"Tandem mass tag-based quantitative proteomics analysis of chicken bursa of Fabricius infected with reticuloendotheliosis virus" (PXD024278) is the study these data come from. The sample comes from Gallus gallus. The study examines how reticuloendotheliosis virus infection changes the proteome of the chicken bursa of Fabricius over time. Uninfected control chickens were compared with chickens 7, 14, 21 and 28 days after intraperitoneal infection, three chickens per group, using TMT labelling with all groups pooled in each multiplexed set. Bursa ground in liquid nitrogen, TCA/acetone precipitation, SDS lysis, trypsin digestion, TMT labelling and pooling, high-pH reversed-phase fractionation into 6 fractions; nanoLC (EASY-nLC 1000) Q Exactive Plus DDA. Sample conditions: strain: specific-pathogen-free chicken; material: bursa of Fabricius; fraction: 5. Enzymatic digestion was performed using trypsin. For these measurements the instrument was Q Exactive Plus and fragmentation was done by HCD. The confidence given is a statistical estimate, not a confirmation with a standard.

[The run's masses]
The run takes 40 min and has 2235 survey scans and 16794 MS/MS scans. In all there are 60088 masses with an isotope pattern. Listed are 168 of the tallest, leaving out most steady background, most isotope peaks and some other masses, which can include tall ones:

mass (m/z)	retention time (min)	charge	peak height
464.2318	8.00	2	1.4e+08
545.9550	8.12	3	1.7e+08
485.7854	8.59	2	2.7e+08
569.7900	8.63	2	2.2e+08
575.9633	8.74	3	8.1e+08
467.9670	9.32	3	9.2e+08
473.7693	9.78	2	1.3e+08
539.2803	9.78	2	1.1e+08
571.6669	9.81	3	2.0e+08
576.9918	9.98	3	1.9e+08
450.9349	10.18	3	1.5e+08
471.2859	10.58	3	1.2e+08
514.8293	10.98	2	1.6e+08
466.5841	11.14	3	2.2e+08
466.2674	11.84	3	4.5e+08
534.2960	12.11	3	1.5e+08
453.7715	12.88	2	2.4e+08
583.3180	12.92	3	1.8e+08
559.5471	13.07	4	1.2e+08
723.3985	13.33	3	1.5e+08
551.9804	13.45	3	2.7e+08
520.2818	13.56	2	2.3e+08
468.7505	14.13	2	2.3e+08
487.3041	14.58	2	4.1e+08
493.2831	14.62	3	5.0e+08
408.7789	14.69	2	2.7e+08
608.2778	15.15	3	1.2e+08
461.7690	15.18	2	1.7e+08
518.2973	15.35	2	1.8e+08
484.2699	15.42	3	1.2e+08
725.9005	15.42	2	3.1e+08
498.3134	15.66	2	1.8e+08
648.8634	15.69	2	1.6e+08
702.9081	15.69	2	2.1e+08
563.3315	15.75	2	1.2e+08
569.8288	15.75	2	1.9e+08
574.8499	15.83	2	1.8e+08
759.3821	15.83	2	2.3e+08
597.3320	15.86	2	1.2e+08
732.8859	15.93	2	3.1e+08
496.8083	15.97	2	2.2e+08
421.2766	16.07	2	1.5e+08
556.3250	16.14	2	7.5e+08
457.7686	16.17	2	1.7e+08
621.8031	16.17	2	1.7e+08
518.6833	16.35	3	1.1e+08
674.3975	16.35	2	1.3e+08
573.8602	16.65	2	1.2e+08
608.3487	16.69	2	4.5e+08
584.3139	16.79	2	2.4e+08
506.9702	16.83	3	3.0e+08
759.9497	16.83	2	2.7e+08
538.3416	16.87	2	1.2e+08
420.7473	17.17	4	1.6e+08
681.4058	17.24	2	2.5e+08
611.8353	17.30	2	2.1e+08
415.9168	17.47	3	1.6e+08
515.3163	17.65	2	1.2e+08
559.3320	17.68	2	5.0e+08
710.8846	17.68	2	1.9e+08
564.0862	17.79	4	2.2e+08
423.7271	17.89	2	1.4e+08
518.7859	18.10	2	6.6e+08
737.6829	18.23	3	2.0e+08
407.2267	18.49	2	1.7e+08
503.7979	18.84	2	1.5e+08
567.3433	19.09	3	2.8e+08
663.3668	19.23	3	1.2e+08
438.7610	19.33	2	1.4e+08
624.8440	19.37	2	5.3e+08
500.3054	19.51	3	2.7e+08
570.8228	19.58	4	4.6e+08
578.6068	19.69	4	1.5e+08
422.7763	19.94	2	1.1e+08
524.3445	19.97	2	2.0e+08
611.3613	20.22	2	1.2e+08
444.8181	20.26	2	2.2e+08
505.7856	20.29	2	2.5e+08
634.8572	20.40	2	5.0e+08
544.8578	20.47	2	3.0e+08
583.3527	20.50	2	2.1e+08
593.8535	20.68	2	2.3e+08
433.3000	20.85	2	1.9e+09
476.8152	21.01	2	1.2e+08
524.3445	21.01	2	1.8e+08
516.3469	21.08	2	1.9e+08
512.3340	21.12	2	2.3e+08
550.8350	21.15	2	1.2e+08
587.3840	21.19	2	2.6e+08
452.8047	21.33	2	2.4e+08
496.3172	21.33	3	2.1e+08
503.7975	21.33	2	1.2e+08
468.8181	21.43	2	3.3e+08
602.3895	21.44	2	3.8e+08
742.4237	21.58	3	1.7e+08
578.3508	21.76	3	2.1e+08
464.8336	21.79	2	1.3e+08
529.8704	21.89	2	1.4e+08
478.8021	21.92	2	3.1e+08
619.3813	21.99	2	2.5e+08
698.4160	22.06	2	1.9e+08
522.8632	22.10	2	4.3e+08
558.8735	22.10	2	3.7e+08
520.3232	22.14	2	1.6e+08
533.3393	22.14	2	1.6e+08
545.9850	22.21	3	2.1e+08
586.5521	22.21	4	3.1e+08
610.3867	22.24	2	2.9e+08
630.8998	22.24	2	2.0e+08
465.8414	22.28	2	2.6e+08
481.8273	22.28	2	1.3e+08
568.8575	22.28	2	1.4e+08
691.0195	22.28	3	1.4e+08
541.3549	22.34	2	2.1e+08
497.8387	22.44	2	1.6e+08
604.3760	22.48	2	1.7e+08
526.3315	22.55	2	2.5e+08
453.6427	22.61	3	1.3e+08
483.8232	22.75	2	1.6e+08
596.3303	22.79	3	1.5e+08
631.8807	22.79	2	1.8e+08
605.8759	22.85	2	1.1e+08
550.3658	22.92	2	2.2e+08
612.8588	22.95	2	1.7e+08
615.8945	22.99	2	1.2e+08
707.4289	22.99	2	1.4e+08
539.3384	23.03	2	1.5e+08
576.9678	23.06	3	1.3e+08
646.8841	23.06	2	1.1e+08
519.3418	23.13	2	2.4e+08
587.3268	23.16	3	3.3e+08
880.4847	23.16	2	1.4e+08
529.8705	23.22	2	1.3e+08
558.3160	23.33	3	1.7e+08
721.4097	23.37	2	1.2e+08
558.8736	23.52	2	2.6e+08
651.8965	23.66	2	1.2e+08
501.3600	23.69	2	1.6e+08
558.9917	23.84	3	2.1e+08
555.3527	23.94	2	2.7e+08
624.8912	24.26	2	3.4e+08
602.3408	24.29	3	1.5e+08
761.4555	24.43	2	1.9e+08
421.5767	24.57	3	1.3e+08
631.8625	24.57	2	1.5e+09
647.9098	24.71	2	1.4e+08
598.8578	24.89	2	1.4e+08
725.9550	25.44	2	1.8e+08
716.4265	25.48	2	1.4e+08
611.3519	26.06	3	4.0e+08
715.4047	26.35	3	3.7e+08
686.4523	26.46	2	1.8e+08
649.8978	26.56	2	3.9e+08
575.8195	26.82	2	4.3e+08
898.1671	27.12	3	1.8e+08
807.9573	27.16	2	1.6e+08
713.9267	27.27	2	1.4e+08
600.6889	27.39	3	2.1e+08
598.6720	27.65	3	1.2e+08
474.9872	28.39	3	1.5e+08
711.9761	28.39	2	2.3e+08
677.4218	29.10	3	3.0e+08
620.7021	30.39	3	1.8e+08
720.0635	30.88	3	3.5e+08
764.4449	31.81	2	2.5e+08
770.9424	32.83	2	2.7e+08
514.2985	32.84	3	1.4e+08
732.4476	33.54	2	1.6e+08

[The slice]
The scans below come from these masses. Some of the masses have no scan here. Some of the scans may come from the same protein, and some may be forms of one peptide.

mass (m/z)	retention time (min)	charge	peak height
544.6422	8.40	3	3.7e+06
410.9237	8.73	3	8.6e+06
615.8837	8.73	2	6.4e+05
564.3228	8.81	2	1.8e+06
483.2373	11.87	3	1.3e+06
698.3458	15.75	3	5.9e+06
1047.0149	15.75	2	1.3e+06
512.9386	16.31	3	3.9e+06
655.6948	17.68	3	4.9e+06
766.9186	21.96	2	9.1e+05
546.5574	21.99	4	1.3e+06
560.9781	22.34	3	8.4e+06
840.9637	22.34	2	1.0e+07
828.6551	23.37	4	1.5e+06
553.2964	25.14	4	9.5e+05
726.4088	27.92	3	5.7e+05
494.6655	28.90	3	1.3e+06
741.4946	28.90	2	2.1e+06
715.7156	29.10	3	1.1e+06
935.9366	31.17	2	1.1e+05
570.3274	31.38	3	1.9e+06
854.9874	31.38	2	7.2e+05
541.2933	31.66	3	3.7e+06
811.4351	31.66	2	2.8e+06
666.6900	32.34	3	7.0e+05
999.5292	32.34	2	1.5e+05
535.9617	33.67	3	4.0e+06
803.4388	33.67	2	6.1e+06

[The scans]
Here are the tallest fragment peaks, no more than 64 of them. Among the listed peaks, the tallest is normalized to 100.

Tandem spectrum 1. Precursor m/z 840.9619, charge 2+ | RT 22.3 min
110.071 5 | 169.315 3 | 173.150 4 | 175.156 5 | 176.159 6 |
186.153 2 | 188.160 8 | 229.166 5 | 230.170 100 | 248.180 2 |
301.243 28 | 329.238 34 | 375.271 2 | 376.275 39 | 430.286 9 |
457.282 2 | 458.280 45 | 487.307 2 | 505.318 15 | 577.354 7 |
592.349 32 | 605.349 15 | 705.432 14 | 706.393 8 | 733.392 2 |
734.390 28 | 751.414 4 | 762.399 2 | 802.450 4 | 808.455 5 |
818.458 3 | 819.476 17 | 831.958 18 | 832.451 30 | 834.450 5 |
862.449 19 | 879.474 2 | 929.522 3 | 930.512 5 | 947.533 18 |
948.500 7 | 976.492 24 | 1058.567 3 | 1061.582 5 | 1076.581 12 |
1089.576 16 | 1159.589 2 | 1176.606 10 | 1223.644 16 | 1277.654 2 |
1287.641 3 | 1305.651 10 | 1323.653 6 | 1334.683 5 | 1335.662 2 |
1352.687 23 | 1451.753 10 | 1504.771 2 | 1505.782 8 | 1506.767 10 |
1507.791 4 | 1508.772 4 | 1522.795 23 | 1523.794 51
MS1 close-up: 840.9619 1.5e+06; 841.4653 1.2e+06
Rank 1: (+229.16)-VEFEQNLSEK(+229.16) (prob. 99%)
From: MICOS complex subunit MIC60 (IMMT, A0A8V0Z4N2)
Peak identities: 230.170 tag ion; 301.243 a1; 329.238 b1; 376.275 y1; 430.286 a2; 458.280 b2; 487.307 y2-H2O; 505.318 y2; 577.354 a3; 592.349 y3; 605.349 b3; 705.432 y4; 706.393 a4; 734.390 b4; 802.450 y5-NH3; 819.476 y5; 831.958 precursor-H2O++; 832.451 precursor-NH3++; 834.450 a5; 862.449 b5; 929.522 y6-H2O; 930.512 y6-NH3; 947.533 y6; 948.500 a6; 976.492 b6; 1058.567 y7-H2O; 1061.582 a7; 1076.581 y7; 1089.576 b7; 1159.589 b8-NH3; 1176.606 b8; 1223.644 y8; 1277.654 a9; 1287.641 b9-H2O; 1305.651 b9; 1334.683 y9-H2O; 1335.662 y9-NH3; 1352.687 y9

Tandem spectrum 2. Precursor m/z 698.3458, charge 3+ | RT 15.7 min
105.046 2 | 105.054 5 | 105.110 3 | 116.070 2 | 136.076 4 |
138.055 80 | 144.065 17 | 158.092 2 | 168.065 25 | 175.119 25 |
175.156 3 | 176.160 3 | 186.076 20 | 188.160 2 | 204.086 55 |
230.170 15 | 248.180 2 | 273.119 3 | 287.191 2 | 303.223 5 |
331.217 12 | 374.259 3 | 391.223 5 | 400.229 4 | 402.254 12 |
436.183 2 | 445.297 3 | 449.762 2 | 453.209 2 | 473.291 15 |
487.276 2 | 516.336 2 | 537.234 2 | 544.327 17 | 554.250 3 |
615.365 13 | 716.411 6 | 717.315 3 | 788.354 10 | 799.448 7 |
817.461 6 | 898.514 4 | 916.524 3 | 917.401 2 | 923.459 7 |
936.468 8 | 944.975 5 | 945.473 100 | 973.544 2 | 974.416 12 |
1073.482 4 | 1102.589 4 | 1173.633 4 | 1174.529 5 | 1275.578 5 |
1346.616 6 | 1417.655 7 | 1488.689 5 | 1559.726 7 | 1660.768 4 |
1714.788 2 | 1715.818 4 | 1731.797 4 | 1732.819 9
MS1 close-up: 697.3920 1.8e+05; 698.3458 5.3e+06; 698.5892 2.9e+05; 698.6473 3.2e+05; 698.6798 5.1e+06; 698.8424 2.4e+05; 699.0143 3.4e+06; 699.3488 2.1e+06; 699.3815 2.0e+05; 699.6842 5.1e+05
Rank 1: (+229.16)-TAAAATTVGEAYTYDR plus O-linked sugar of composition HexNAc1 (+203.079 Da), site not determined (prob. 90%)
From: RNA binding motif protein 4B (LOC100859276, A0A8V0X364)
Peak identities: 136.076 Y immonium; 138.055 ox HexNAc fragment; 144.065 ox HexNAc fragment; 158.092 y1-NH3; 168.065 ox HexNAc-2H2O; 175.119 y1; 186.076 ox HexNAc-H2O; 204.086 ox HexNAc; 230.170 tag ion; 273.119 y2-NH3; 303.223 a1; 331.217 b1; 374.259 a2; 402.254 b2; 436.183 y3-NH3; 445.297 a3; 453.209 y3; 473.291 b3; 537.234 y4-NH3; 544.327 b4; 554.250 y4; 615.365 b5; 716.411 b6; 717.315 y5; 788.354 y6; 799.448 b7-H2O; 817.461 b7; 898.514 b8-H2O; 916.524 b8; 917.401 y7; 945.473 Y0++; 973.544 b9; 974.416 y8; 1073.482 y9; 1102.589 b10; 1173.633 b11; 1174.529 y10; 1275.578 y11; 1346.616 y12; 1417.655 y13; 1488.689 y14; 1559.726 y15; 1715.818 b15

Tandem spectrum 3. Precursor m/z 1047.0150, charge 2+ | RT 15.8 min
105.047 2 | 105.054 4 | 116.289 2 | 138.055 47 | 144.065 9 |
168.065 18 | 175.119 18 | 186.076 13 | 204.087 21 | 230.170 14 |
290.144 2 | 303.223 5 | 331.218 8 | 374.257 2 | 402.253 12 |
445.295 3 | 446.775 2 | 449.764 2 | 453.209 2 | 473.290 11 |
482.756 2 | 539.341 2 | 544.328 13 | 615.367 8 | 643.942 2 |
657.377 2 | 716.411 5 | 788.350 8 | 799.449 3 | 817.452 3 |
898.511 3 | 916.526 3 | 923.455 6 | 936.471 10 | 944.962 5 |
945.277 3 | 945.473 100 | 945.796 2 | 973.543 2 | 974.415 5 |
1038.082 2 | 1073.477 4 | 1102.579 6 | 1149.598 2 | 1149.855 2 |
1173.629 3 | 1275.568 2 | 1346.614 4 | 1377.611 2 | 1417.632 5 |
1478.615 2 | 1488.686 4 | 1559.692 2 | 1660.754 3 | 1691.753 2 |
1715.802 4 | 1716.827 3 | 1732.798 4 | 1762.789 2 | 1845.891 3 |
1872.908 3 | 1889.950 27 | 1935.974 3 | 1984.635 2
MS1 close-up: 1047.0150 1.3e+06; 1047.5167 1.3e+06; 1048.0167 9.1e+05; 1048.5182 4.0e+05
Rank 1: (+229.16)-TAAAATTVGEAYTYDR, carrying O-linked sugar of composition HexNAc1 (+203.079 Da) at an undetermined site (prob. 90%)
From: RNA binding motif protein 4B (LOC100859276, A0A8V0X364)
Peak identities: 138.055 ox HexNAc fragment; 144.065 ox HexNAc fragment; 168.065 ox HexNAc-2H2O; 175.119 y1; 186.076 ox HexNAc-H2O; 204.087 ox HexNAc; 230.170 tag ion; 290.144 y2; 303.223 a1; 331.218 b1; 374.257 a2; 402.253 b2; 445.295 a3; 453.209 y3; 473.290 b3; 544.328 b4; 615.367 b5; 716.411 b6; 788.350 y6; 799.449 b7-H2O; 817.452 b7; 898.511 b8-H2O; 916.526 b8; 945.473 Y0++; 973.543 b9; 974.415 y8; 1073.477 y9; 1102.579 b10; 1173.629 b11; 1275.568 y11; 1346.614 y12; 1417.632 y13; 1488.686 y14; 1715.802 b15; 1889.950 Y0

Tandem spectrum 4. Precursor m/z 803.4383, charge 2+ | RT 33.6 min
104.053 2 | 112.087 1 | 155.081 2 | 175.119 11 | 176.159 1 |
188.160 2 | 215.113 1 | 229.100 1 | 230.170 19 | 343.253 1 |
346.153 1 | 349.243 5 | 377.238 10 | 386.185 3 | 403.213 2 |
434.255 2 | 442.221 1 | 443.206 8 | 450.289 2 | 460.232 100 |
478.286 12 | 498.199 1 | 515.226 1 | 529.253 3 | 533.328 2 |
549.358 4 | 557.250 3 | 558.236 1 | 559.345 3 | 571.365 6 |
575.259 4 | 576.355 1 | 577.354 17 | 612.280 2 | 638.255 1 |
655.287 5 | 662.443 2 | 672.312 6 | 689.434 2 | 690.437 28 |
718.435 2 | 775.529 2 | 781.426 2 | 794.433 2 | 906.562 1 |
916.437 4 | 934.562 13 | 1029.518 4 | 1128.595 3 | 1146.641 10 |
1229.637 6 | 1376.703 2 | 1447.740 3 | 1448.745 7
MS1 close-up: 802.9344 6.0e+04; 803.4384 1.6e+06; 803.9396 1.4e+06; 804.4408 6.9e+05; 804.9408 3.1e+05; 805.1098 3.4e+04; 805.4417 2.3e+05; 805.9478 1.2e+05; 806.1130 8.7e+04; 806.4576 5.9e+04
Rank 1: (+229.16)-FTVLLMPN(+0.98)GPMR (prob. 99%)
From: Proliferation-associated protein 2G4 (PA2G4, A0A1D5P7C6)
Peak identities: 104.053 M immonium; 112.087 R-NH3 immonium; 155.081 int GP; 175.119 y1; 229.100 int MP; 230.170 tag ion; 349.243 a1; 377.238 b1; 386.185 y3-NH3; 403.213 y3; 442.221 y4-H2O; 443.206 y4-NH3; 450.289 a2; 460.232 y4; 478.286 b2; 498.199 int PN(+0.98)GPM; 549.358 a3; 558.236 y5-NH3; 559.345 b3-H2O; 575.259 y5; 577.354 b3; 655.287 y6-NH3; 662.443 a4; 672.312 y6; 690.437 b4; 794.433 precursor-H2O++; 906.562 a6; 916.437 y8; 934.562 b6; 1029.518 y9; 1128.595 y10; 1146.641 b8; 1229.637 y11

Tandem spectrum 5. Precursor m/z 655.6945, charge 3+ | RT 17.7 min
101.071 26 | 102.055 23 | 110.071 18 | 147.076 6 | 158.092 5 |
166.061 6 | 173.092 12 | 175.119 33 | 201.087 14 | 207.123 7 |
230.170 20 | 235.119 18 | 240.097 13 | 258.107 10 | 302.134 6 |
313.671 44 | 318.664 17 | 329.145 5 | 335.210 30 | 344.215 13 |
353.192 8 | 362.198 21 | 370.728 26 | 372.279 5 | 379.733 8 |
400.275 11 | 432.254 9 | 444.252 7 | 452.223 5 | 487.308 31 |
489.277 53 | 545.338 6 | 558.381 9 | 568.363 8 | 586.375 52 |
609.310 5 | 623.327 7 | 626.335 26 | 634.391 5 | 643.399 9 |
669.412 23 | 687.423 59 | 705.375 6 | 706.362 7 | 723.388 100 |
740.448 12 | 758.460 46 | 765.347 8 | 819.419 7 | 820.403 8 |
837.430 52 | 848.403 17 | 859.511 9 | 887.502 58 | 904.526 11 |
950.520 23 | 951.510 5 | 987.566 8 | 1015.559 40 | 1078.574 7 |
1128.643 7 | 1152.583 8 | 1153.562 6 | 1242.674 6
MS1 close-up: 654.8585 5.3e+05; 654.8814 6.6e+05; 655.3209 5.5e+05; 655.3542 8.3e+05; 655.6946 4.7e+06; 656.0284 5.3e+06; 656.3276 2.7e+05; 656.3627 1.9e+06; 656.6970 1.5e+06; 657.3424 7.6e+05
Rank 1: (+229.16)-GLSVTAEQINPHGSAVR (prob. 99%)
From: ATPase family AAA domain containing 2B (ATAD2B, A0A1D5PXZ4)
Peak identities: 101.071 Q immonium; 102.055 E immonium; 110.071 H immonium; 158.092 y1-NH3; 173.092 int TA; 175.119 y1; 201.087 int AE; 207.123 int PH-CO; 230.170 tag ion; 235.119 int PH; 240.097 int EQ-H2O; 258.107 int EQ; 302.134 int TAE; 313.671 y6++; 329.145 int AEQ; 353.192 y7-H2O++; 362.198 y7++; 372.279 a2; 400.275 b2; 432.254 y4; 487.308 b3; 489.277 y5; 558.381 a4; 568.363 b4-H2O; 586.375 b4; 609.310 y6-NH3; 626.335 y6; 669.412 b5-H2O; 687.423 b5; 705.375 y7-H2O; 706.362 y7-NH3; 723.388 y7; 740.448 b6-H2O; 758.460 b6; 819.419 y8-H2O; 820.403 y8-NH3; 837.430 y8; 859.511 a7; 887.502 b7; 950.520 y9; 987.566 a8; 1015.559 b8; 1078.574 y10; 1128.643 b9

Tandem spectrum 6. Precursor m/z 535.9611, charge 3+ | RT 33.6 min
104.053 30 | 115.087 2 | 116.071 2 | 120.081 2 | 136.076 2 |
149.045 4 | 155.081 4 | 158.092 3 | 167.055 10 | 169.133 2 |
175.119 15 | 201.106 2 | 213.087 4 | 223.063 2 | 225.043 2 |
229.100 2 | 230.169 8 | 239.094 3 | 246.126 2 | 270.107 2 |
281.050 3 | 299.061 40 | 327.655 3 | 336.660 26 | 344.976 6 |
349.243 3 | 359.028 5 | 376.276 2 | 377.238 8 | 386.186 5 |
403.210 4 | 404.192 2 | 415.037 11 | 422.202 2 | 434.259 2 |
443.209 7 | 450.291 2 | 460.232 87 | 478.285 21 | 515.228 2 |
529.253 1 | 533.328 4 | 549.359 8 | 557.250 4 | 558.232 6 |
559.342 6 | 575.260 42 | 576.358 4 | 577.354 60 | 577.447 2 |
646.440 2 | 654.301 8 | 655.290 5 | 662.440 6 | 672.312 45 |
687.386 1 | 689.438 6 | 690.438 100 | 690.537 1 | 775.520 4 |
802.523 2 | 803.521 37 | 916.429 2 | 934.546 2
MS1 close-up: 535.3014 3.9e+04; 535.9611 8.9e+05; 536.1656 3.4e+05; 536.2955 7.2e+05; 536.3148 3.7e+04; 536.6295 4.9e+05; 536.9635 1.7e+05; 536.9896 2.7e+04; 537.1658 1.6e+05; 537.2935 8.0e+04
Same neutral mass as scan 4, in a different charge state and at about the same time. The peaks in common include that scan's b3, b4, y1, y3, y4, y5, y6 and y8.
Rank 1: (+229.16)-FTVLLMPN(+0.98)GPMR (prob. 99%)
From: Proliferation-associated protein 2G4 (PA2G4, A0A1D5P7C6)
Peak identities: 104.053 M immonium; 120.081 F immonium; 155.081 int GP; 158.092 y1-NH3; 175.119 y1; 201.106 int MP-CO; 213.087 int PN(+0.98); 229.100 int MP; 230.169 tag ion; 270.107 int PN(+0.98)G; 336.660 y6++; 349.243 a1; 377.238 b1; 386.186 y3-NH3; 403.210 y3; 443.209 y4-NH3; 450.291 a2; 460.232 y4; 478.285 b2; 549.359 a3; 558.232 y5-NH3; 559.342 b3-H2O; 575.260 y5; 577.354 b3; 655.290 y6-NH3; 662.440 a4; 672.312 y6; 690.438 b4; 803.521 b5; 916.429 y8

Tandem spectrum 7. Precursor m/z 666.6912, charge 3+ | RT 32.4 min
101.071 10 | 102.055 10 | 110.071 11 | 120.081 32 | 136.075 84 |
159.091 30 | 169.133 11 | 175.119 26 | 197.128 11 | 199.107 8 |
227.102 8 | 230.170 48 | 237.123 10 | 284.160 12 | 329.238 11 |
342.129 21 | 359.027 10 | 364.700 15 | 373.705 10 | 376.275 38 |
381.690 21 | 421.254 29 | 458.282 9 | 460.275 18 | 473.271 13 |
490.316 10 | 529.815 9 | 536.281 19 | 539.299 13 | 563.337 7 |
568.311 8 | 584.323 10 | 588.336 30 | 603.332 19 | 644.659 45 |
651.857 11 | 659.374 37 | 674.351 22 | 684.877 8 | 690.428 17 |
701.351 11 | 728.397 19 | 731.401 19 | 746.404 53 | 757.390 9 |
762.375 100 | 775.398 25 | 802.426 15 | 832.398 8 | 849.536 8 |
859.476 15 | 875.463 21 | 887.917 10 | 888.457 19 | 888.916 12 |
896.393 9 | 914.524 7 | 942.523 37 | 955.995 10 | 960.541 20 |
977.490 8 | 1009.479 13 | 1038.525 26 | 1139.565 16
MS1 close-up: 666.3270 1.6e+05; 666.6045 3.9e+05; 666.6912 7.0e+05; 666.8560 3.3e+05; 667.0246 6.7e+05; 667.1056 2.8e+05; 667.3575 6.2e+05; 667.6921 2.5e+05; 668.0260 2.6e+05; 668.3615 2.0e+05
Rank 1: (+229.16)-VMQASLTYLPEDFVR (prob. 99%)
From: Interleukin-1 receptor-associated kinase-like 2 (RCJMB04_29d24, Q5F382)
Peak identities: 101.071 Q immonium; 102.055 E immonium; 120.081 F immonium; 136.075 Y immonium; 175.119 y1; 199.107 int PE-CO; 227.102 int PE; 230.170 tag ion; 329.238 b1; 342.129 int PED; 381.690 y6++; 421.254 y3; 460.275 b2; 536.281 y4; 588.336 b3; 659.374 b4; 728.397 b5-H2O; 746.404 b5; 762.375 y6; 859.476 b6; 875.463 y7; 942.523 b7-H2O; 960.541 b7; 1038.525 y8; 1139.565 y9

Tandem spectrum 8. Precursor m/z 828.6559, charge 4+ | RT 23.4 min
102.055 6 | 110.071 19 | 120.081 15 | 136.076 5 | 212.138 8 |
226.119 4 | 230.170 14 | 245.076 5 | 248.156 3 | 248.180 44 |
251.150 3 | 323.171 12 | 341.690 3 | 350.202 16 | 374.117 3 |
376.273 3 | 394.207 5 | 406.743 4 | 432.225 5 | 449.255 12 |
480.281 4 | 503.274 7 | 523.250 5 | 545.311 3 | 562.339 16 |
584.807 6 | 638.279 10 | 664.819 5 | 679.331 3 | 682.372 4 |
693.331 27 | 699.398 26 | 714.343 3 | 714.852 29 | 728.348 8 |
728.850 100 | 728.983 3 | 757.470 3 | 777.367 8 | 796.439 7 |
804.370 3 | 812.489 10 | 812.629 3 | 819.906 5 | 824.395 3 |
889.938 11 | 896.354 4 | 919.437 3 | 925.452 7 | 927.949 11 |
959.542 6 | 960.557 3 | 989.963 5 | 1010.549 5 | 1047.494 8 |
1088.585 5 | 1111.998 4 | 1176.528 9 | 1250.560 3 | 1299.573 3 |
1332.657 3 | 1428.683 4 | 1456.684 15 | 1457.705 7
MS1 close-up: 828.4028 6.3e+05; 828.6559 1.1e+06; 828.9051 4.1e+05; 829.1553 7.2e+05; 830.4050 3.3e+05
Rank 1: (+229.16)-SEVDYEEEK(+229.16)GWDEDAQEIHEGK(+229.16) with an M+2 precursor (prob. 60%)
From: Mitochondrial ribonuclease P catalytic subunit (PRORP, A0A8V0XUJ9), if the peptide is right
Peak identities: 102.055 E immonium; 110.071 H immonium; 136.076 Y immonium; 230.170 tag ion; 341.690 y4-NH3++; 350.202 y4++; 376.273 y1; 406.743 y5++; 545.311 b3; 562.339 y3; 682.372 y4-NH3; 699.398 y4; 812.489 y5; 1111.998 b15-H2O++; 1176.528 b16-NH3++

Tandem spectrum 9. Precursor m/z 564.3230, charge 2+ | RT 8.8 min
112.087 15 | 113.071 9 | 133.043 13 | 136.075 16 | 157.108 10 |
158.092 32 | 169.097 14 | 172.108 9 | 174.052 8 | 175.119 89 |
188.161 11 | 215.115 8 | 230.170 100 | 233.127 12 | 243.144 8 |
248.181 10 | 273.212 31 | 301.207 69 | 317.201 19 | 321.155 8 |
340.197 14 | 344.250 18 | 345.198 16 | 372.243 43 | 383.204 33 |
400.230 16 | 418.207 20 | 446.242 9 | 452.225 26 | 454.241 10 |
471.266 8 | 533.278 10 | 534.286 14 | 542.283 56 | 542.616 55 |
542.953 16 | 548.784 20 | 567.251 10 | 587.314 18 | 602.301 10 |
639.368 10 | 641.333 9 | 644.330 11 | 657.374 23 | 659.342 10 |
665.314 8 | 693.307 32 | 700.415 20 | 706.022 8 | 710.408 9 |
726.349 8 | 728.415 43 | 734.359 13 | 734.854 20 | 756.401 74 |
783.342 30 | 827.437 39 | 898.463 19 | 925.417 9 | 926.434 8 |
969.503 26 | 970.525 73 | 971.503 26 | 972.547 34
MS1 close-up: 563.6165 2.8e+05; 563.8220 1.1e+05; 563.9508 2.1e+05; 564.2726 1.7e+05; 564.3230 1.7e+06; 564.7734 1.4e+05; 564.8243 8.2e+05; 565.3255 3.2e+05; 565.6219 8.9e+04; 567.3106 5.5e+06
Rank 1: (+229.16)-AAPSTAPAGR (prob. 99%)
From: Chromosome 1 open reading frame 116 (C1orf116, A0A8V1A7H2)
Peak identities: 112.087 R-NH3 immonium; 157.108 y1-H2O; 158.092 y1-NH3; 175.119 y1; 215.115 y2-NH3; 230.170 tag ion; 273.212 a1; 301.207 b1; 344.250 a2; 372.243 b2; 383.204 y4-NH3; 400.230 y4; 454.241 y5-NH3; 471.266 y5; 639.368 b5-H2O; 641.333 y7-H2O; 657.374 b5; 659.342 y7; 700.415 a6; 710.408 b6-H2O; 728.415 b6; 756.401 y8; 827.437 y9

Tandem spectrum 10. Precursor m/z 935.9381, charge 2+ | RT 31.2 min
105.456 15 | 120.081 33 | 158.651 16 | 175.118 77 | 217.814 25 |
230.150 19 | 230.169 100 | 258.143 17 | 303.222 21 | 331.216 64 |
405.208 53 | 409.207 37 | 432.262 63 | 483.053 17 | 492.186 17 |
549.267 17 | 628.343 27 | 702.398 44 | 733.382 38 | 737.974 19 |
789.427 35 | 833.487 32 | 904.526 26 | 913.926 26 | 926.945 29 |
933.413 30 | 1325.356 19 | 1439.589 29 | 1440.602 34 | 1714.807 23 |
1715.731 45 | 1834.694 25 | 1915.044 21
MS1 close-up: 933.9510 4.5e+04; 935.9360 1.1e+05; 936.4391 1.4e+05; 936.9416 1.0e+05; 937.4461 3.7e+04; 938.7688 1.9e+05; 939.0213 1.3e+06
Rank 1: no reliable match

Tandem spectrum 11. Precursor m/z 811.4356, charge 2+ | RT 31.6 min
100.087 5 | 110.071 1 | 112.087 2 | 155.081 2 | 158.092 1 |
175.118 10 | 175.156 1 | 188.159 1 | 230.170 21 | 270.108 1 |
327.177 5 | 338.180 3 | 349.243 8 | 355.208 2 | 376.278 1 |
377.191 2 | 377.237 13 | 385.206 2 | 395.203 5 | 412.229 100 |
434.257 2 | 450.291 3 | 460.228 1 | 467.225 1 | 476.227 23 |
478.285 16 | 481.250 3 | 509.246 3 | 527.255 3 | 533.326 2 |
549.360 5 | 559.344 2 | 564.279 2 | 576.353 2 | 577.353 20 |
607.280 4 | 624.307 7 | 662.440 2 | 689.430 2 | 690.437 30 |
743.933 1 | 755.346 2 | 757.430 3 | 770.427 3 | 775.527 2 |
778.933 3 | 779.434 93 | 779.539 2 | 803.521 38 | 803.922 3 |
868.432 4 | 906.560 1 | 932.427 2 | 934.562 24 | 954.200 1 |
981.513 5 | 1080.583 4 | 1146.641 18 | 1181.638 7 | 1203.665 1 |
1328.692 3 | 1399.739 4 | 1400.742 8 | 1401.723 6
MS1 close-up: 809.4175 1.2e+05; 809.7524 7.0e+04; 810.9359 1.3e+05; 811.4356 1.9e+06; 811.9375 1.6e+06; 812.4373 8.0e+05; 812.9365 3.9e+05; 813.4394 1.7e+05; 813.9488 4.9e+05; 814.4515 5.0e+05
Relative to scan 4, the neutral mass is about 15.99 Da heavier. Recurring here: that scan's b1, b2, b3, b4, b6, b8 and y1. Moved by the same mass: that scan's y4 to 476.227, y8 to 932.427.
Rank 1: (+229.16)-FTVLLMPN(+0.98)GPM(+15.99)R (prob. 90%); or (+229.16)-FTVLLMPN(+0.98)GP(+15.99)MR (prob. 5%)
Too few site-determining ions to place the modification firmly.
From: Proliferation-associated protein 2G4 (PA2G4, A0A1D5P7C6)
Peak identities for the leading candidate: 112.087 R-NH3 immonium; 158.092 y1-NH3; 175.118 y1; 230.170 tag ion; 270.108 int PN(+0.98)G; 349.243 a1; 355.208 y3-CH4SO; 377.237 b1; 412.229 y4-CH4SO; 450.291 a2; 476.227 y4; 478.285 b2; 527.255 y5-CH4SO; 549.360 a3; 559.344 b3-H2O; 564.279 y10-NH3++; 577.353 b3; 624.307 y6-CH4SO; 662.440 a4; 690.437 b4; 755.346 y7-CH4SO; 775.527 a5; 779.434 precursor-CH4SO++; 803.521 b5; 868.432 y8-CH4SO; 906.560 a6; 932.427 y8; 934.562 b6; 981.513 y9-CH4SO; 1080.583 y10-CH4SO; 1146.641 b8; 1181.638 y11-CH4SO; 1203.665 b9

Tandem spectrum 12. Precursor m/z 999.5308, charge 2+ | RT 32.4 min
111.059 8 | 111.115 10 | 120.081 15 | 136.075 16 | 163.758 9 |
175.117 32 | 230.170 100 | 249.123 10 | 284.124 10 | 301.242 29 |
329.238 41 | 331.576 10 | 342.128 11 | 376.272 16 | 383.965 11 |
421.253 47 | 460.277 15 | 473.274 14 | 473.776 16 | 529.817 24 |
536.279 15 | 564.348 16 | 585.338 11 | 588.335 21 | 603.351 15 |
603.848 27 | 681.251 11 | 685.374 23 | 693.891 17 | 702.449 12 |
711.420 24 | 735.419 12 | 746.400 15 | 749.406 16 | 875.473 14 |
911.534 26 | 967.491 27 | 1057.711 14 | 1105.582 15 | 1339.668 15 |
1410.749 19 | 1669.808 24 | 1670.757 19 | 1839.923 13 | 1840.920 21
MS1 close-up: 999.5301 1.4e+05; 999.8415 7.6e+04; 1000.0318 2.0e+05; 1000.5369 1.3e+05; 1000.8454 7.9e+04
Same neutral mass as scan 7, at another charge and at about the same time. The peaks in common include scan 7's b1, b2, b3, b5, y1, y3 and y4.
Rank 1: (+229.16)-VMQASLTYLPEDFVR (prob. 99%)
From: Interleukin-1 receptor-associated kinase-like 2 (RCJMB04_29d24, Q5F382)
Peak identities: 120.081 F immonium; 136.075 Y immonium; 175.117 y1; 230.170 tag ion; 301.242 a1; 329.238 b1; 342.128 int PED; 421.253 y3; 460.277 b2; 536.279 y4; 588.335 b3; 746.400 b5; 1105.582 b8-H2O; 1339.668 y11; 1669.808 y14

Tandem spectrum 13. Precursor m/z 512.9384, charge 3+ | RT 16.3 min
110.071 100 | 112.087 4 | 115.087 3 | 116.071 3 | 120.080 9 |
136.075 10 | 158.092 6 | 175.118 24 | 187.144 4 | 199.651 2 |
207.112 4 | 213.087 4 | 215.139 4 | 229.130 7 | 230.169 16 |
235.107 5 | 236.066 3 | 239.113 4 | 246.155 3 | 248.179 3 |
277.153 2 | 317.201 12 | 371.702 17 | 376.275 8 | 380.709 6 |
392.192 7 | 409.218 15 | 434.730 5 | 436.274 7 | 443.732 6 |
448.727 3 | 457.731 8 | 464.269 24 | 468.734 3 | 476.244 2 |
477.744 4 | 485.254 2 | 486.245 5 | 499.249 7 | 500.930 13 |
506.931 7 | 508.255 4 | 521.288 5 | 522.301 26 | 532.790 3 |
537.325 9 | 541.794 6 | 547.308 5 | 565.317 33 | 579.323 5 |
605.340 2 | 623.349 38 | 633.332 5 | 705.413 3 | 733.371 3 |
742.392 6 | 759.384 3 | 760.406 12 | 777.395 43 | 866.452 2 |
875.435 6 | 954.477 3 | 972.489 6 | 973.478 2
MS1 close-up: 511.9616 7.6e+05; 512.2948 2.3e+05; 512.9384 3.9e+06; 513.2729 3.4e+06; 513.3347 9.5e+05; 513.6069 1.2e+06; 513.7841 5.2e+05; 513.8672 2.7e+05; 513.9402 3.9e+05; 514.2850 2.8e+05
Rank 1: (+229.16)-SFTPDHTIYAR (prob. 99%)
From: Polymerase I and transcript release factor (PTRF, A0A8V0ZPB6)
Peak identities: 110.071 H immonium; 112.087 R-NH3 immonium; 120.080 F immonium; 136.075 Y immonium; 158.092 y1-NH3; 175.118 y1; 187.144 int TI-CO; 207.112 int YA-CO; 213.087 int PD; 215.139 int TI; 229.130 y2-NH3; 230.169 tag ion; 235.107 int YA; 239.113 int HT; 246.155 y2; 277.153 int IY; 317.201 b1; 371.702 y6-H2O++; 380.709 y6++; 392.192 y3-NH3; 409.218 y3; 436.274 a2; 448.727 b6-H2O++; 457.731 b6++; 464.269 b2; 477.744 y8-H2O++; 499.249 b7-H2O++; 506.931 precursor-H2O+++; 508.255 b7++; 522.301 y4; 537.325 a3; 547.308 b3-H2O; 565.317 b3; 605.340 y5-H2O; 623.349 y5; 742.392 y6-H2O; 759.384 b5-H2O; 760.406 y6; 777.395 b5; 875.435 y7; 954.477 y8-H2O; 972.489 y8

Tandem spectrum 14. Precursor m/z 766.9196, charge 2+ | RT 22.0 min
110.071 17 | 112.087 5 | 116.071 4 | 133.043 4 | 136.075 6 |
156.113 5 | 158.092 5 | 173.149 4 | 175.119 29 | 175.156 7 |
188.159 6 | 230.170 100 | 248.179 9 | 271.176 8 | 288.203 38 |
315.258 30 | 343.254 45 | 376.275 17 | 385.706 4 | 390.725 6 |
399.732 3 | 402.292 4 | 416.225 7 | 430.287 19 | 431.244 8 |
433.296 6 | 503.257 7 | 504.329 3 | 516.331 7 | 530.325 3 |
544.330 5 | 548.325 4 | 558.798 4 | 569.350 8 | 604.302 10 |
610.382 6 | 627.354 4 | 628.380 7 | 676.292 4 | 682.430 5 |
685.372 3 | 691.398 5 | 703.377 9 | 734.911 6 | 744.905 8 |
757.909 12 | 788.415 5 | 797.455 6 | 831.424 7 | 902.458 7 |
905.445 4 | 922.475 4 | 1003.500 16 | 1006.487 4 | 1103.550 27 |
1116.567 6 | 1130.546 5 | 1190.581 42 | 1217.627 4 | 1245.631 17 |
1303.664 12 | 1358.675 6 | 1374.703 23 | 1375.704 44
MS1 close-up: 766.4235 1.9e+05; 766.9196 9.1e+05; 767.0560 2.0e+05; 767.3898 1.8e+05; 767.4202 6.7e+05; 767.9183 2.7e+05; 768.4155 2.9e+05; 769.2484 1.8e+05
Rank 1: (+229.16)-ISPTC(+57.02)TNLELR (prob. 99%)
From: RNA binding motif protein 4B (LOC100859276, A0A8V0X364)
Peak identities: 112.087 R-NH3 immonium; 133.043 C(cam) immonium; 158.092 y1-NH3; 175.119 y1; 230.170 tag ion; 271.176 y2-NH3; 288.203 y2; 315.258 a1; 343.254 b1; 402.292 a2; 430.287 b2; 530.325 y4; 628.380 b4; 757.909 precursor-H2O++; 788.415 b5; 905.445 y7; 1003.500 b7; 1006.487 y8; 1103.550 y9; 1190.581 y10; 1245.631 b9

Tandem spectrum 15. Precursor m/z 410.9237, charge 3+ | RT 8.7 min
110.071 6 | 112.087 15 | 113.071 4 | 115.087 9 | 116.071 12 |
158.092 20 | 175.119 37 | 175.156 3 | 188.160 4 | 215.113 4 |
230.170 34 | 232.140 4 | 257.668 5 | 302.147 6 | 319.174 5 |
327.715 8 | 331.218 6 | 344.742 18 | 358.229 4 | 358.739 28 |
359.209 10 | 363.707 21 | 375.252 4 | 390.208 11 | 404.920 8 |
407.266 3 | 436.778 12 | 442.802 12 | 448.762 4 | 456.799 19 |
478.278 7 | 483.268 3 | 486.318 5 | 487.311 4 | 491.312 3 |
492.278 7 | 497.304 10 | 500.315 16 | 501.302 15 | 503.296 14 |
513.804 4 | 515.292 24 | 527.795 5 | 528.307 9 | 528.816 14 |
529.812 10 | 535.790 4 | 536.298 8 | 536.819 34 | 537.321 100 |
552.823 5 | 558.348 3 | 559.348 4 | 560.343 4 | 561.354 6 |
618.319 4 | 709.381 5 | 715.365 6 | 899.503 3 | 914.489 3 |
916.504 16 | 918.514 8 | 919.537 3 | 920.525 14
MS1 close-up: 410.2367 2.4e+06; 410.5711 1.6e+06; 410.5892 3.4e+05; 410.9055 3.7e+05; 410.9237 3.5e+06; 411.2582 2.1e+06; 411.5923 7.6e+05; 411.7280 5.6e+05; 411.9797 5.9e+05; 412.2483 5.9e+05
Rank 1: (+229.16)-EK(+229.16)PVSGR (prob. 99%)
From: Proliferation-associated protein 2G4 (PA2G4, A0A1D5P7C6)
Peak identities: 112.087 R-NH3 immonium; 158.092 y1-NH3; 175.119 y1; 215.113 y2-NH3; 230.170 tag ion; 232.140 y2; 302.147 y3-NH3; 319.174 y3; 331.218 a1; 358.739 b2++; 359.209 b1; 404.920 precursor-H2O+++; 407.266 b3++; 436.778 y6++; 456.799 b4++; 491.312 b5-H2O++; 500.315 b5++; 515.292 y5

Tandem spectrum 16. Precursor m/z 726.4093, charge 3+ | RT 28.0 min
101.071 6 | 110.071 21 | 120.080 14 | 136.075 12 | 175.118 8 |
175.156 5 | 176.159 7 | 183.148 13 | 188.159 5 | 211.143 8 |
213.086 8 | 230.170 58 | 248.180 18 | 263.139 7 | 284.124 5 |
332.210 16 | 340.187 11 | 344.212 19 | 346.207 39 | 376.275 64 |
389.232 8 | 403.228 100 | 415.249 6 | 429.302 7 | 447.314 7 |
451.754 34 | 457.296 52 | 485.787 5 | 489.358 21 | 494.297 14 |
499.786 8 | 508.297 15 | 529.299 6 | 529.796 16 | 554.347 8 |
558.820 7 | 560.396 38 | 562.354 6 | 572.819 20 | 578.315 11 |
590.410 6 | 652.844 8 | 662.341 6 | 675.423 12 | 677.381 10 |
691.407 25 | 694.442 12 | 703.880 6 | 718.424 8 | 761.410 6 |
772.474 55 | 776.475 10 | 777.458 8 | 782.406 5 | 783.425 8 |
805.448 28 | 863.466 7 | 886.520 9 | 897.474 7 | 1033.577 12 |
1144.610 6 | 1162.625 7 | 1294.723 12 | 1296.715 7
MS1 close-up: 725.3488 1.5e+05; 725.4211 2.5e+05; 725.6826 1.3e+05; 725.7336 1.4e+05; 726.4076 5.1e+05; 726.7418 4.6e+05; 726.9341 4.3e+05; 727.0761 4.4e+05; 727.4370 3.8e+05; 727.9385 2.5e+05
Rank 1: (+229.16)-NLPHNPLEFNPDALK(+229.16) (prob. 99%)
From: Extended synaptotagmin 2 (ESYT2, A0A1D5P2W2)
Peak identities: 110.071 H immonium; 120.080 F immonium; 183.148 int LP-CO; 211.143 int LP; 213.086 int PD; 230.170 tag ion; 284.124 int PDA; 340.187 int PLE; 344.212 b1; 346.207 b4++; 376.275 y1; 403.228 b5++; 429.302 a2; 451.754 b6++; 457.296 b2; 489.358 y2; 499.786 b7-NH3++; 508.297 b7++; 554.347 b3; 560.396 y3; 572.819 b8++; 675.423 y4; 691.407 b4; 772.474 y5; 777.458 a5; 805.448 b5; 886.520 y6; 1033.577 y7; 1162.625 y8

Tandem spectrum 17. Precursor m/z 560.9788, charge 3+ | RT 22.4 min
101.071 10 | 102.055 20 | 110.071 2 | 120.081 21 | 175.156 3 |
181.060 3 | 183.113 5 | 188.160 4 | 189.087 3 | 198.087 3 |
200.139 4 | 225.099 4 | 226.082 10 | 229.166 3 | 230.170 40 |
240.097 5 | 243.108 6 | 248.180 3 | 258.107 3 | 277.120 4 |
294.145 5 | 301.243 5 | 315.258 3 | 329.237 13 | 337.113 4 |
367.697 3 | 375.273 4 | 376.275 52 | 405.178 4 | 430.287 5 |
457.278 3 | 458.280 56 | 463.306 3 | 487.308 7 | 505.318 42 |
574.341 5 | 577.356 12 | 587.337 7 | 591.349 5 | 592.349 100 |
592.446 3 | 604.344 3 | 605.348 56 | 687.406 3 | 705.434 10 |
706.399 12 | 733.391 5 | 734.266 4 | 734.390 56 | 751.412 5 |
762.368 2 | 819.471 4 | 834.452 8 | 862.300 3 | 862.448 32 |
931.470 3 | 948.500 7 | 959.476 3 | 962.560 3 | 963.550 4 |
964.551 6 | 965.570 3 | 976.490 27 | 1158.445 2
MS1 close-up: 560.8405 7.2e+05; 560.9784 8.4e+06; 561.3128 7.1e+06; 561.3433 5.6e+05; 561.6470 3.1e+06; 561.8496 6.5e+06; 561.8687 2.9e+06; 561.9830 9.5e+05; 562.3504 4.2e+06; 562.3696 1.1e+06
Same neutral mass as scan 1, in a different charge state and at about the same time. Recurring here: scan 1's b4, b5, b6, y1, y2, y3, y4 and y5.
Rank 1: (+229.16)-VEFEQNLSEK(+229.16) (prob. 99%)
From: MICOS complex subunit MIC60 (IMMT, A0A8V0Z4N2)
Peak identities: 101.071 Q immonium; 102.055 E immonium; 120.081 F immonium; 230.170 tag ion; 240.097 int EQ-H2O; 243.108 int QN; 258.107 int EQ; 277.120 int EF; 301.243 a1; 329.237 b1; 376.275 y1; 405.178 int FEQ; 430.287 a2; 458.280 b2; 487.308 y2-H2O; 505.318 y2; 574.341 y3-H2O; 577.356 a3; 587.337 b3-H2O; 592.349 y3; 605.348 b3; 705.434 y4; 706.399 a4; 734.390 b4; 819.471 y5; 834.452 a5; 862.448 b5; 948.500 a6; 976.490 b6

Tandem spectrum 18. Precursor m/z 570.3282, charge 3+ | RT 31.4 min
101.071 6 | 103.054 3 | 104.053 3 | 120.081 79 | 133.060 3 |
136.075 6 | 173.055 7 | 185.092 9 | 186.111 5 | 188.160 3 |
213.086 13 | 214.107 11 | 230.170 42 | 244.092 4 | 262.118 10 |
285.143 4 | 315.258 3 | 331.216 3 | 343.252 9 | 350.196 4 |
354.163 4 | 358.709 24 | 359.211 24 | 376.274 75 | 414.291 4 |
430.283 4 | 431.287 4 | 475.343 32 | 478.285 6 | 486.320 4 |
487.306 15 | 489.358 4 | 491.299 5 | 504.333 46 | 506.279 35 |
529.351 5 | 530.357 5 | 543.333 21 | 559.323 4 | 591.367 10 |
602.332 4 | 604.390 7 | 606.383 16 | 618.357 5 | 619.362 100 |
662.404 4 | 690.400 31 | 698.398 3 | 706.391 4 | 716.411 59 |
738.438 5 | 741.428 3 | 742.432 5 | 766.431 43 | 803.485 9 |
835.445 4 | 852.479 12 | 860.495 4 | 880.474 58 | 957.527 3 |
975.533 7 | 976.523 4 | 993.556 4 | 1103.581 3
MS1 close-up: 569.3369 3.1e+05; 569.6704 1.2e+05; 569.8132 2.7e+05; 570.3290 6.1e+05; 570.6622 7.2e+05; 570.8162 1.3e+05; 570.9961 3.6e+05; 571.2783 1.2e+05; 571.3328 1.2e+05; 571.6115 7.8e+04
Rank 1: (+229.16)-EFLFNLPDQK(+229.16) (prob. 99%)
From: ATPase family AAA domain containing 2B (ATAD2B, A0A1D5PXZ4)
Peak identities: 101.071 Q immonium; 120.081 F immonium; 185.092 int PD-CO; 213.086 int PD; 230.170 tag ion; 244.092 int DQ; 262.118 int FN; 331.216 a1; 350.196 y4-NH3++; 358.709 y4++; 359.211 b1; 376.274 y1; 478.285 a2; 486.320 y2-H2O; 487.306 y2-NH3; 504.333 y2; 506.279 b2; 591.367 a3; 602.332 y3-NH3; 619.362 b3; 698.398 y4-H2O; 716.411 y4; 738.438 a4; 766.431 b4; 852.479 a5; 880.474 b5; 976.523 b6-NH3; 993.556 b6

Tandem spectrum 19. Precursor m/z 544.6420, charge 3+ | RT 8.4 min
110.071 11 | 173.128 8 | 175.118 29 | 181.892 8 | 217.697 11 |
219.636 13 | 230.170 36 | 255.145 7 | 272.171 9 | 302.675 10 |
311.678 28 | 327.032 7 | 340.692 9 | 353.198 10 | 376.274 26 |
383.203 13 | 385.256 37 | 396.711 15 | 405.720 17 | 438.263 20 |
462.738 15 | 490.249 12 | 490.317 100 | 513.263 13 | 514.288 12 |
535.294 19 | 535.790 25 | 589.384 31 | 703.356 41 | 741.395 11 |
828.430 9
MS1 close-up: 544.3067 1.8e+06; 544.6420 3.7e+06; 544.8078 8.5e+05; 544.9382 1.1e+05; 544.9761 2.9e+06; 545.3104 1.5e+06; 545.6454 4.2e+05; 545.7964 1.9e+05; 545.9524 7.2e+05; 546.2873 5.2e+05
Rank 1: (+229.16)-AHTTTSNTVNK(+229.16) (prob. 99%)
From: Polymerase I and transcript release factor (PTRF, A0A8V0ZPB6)
Peak identities: 110.071 H immonium; 219.636 b2++; 230.170 tag ion; 311.678 b4-H2O++; 376.274 y1; 405.720 b6-H2O++; 438.263 b2; 462.738 b7-H2O++; 490.317 y2; 513.263 b8-H2O++; 589.384 y3; 741.395 b5; 828.430 b6

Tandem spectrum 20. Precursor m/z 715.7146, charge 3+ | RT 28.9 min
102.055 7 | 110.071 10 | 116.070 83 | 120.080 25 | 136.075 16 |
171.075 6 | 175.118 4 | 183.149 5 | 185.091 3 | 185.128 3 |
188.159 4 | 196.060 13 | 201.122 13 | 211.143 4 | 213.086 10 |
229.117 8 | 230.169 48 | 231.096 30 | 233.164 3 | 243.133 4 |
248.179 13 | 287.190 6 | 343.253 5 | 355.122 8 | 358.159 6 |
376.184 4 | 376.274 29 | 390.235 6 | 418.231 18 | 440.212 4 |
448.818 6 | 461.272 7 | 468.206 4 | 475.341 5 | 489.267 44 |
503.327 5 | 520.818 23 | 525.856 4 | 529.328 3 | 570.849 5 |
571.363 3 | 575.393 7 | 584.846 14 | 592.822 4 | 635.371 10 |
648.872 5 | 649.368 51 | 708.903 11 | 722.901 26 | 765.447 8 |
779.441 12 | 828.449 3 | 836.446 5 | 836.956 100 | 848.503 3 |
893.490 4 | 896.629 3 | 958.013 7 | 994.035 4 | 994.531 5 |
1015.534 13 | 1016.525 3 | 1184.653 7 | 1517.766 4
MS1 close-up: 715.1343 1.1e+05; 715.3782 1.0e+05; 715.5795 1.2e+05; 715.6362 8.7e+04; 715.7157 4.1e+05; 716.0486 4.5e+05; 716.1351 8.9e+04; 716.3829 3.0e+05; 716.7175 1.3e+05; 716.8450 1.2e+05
Rank 1: (+229.16)-GMAPPK(+229.16)QEFLDIEDP (prob. 99%)
From: Metalloproteinase inhibitor 2 (TIMP2, O42146)
Peak identities: 102.055 E immonium; 116.070 y1; 120.080 F immonium; 201.122 int LD-CO; 213.086 y2-H2O; 229.117 int LD; 230.169 tag ion; 231.096 y2; 243.133 int IE; 287.190 b1; 358.159 int DIE; 376.184 int FLD; 390.235 a2; 418.231 b2; 461.272 a3; 489.267 b3; 520.818 b6++; 584.846 b7++; 649.368 b8++; 722.901 b9++; 779.441 b10++; 828.449 b11-NH3++; 836.956 b11++; 893.490 b12++; 958.013 b13++; 1015.534 b14++

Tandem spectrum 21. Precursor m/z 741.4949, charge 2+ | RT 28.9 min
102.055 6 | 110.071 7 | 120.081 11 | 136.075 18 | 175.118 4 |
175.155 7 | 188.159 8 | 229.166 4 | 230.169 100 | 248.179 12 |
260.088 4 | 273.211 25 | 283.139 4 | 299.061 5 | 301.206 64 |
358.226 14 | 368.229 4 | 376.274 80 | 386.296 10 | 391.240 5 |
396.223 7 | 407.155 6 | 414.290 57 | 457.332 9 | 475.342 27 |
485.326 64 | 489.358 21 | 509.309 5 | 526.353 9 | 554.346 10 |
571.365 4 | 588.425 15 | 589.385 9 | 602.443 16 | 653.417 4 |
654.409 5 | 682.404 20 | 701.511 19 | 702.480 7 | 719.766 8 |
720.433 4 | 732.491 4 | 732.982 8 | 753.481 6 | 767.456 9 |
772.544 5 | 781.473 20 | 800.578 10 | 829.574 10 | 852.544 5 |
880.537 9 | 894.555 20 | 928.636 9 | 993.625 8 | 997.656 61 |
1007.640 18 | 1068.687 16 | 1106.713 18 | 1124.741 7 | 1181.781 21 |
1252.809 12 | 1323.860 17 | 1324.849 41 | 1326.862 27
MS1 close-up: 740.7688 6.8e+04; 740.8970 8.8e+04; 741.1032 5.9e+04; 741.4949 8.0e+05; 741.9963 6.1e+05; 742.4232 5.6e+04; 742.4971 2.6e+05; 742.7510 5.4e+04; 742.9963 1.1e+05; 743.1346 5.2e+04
Rank 1: (+229.16)-ALAPAGGIILK(+229.16) (prob. 99%)
From: Ubiquitin carboxyl-terminal hydrolase 40 (USP40, A0A8V0Y882)
Peak identities: 230.169 tag ion; 273.211 a1; 283.139 int PAGG; 301.206 b1; 376.274 y1; 386.296 a2; 396.223 int PAGGI; 414.290 b2; 457.332 a3; 485.326 b3; 489.358 y2; 509.309 int PAGGII; 602.443 y3; 653.417 b5; 732.491 precursor-H2O++; 732.982 precursor-NH3++; 767.456 b7; 772.544 y5; 829.574 y6; 852.544 a8; 880.537 b8; 993.625 b9; 997.656 y8; 1068.687 y9; 1106.713 b10; 1181.781 y10
Another precursor seems to contribute: (+229.16)-AGPVQVLIVK(+229.16) (2+), giving 358.226 b2; 475.342 y2; 554.346 b4; 588.425 y3; 682.404 b5; 701.511 y4; 781.473 b6; 800.578 y5; 894.555 b7; 928.636 y6; 1007.640 b8

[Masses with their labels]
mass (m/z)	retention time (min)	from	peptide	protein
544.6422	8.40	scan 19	(+229.16)-AHTTTSNTVNK(+229.16)	PTRF
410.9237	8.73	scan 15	(+229.16)-EK(+229.16)PVSGR	PA2G4
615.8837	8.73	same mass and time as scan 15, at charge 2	(+229.16)-EK(+229.16)PVSGR	PA2G4
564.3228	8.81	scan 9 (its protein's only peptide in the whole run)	(+229.16)-AAPSTAPAGR	C1orf116 (rests on one peptide)
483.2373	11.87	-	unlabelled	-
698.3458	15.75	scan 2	(+229.16)-TAAAATTVGEAYTYDR with O-linked sugar of composition HexNAc1 (+203.079 Da); the site is not settled	RNA binding motif protein 4B (A0A8V0X364)
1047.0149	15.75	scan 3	(+229.16)-TAAAATTVGEAYTYDR plus O-linked sugar of composition HexNAc1 (+203.079 Da), site not determined	RNA binding motif protein 4B (A0A8V0X364)
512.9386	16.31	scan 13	(+229.16)-SFTPDHTIYAR	PTRF
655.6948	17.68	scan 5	(+229.16)-GLSVTAEQINPHGSAVR	ATAD2B
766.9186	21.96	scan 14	(+229.16)-ISPTC(+57.02)TNLELR	RNA binding motif protein 4B (A0A8V0X364)
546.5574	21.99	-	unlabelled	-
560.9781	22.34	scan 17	(+229.16)-VEFEQNLSEK(+229.16)	IMMT
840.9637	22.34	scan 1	(+229.16)-VEFEQNLSEK(+229.16)	IMMT
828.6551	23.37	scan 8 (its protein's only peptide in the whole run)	(+229.16)-SEVDYEEEK(+229.16)GWDEDAQEIHEGK(+229.16) with an M+2 precursor (uncertain)	PRORP, if the peptide is right (rests on one peptide)
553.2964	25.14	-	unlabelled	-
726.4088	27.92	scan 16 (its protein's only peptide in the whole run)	(+229.16)-NLPHNPLEFNPDALK(+229.16)	ESYT2 (rests on one peptide)
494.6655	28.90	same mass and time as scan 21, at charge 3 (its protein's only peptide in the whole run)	(+229.16)-ALAPAGGIILK(+229.16)	USP40 (rests on one peptide)
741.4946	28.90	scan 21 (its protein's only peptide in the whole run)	(+229.16)-ALAPAGGIILK(+229.16)	USP40 (rests on one peptide)
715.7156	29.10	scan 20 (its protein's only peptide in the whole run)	(+229.16)-GMAPPK(+229.16)QEFLDIEDP	TIMP2 (rests on one peptide)
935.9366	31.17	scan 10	unlabelled	-
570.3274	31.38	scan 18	(+229.16)-EFLFNLPDQK(+229.16)	ATAD2B
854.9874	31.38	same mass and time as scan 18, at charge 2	(+229.16)-EFLFNLPDQK(+229.16)	ATAD2B
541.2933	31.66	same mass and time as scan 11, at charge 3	(+229.16)-FTVLLMPN(+0.98)GPM(+15.99)R (site uncertain)	PA2G4
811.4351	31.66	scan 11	(+229.16)-FTVLLMPN(+0.98)GPM(+15.99)R (site uncertain)	PA2G4
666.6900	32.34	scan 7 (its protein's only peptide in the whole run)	(+229.16)-VMQASLTYLPEDFVR	Interleukin-1 receptor-associated kinase-like 2 (Q5F382) (rests on one peptide)
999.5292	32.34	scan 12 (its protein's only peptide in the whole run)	(+229.16)-VMQASLTYLPEDFVR	Interleukin-1 receptor-associated kinase-like 2 (Q5F382) (rests on one peptide)
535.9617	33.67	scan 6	(+229.16)-FTVLLMPN(+0.98)GPMR	PA2G4
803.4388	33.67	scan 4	(+229.16)-FTVLLMPN(+0.98)GPMR	PA2G4

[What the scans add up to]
- Scans 2, 3 and 14: 2 peptides of RNA binding motif protein 4B (LOC100859276, A0A8V0X364). These scans cover residues 85-95 and 325-340 of its 374 residues.
- Scans 4, 6, 11 and 15: 2 peptides of Proliferation-associated protein 2G4 (PA2G4, A0A1D5P7C6). These scans cover residues 132-138 and 321-332 of its 394 residues.
- Scans 5 and 18: 2 peptides of ATPase family AAA domain containing 2B (ATAD2B, A0A1D5PXZ4). These scans cover residues 547-556 and 1065-1081 of its 1440 residues.
- Scans 13 and 19: 2 peptides of Polymerase I and transcript release factor (PTRF, A0A8V0ZPB6). These scans cover residues 124-134 and 321-331 of its 403 residues.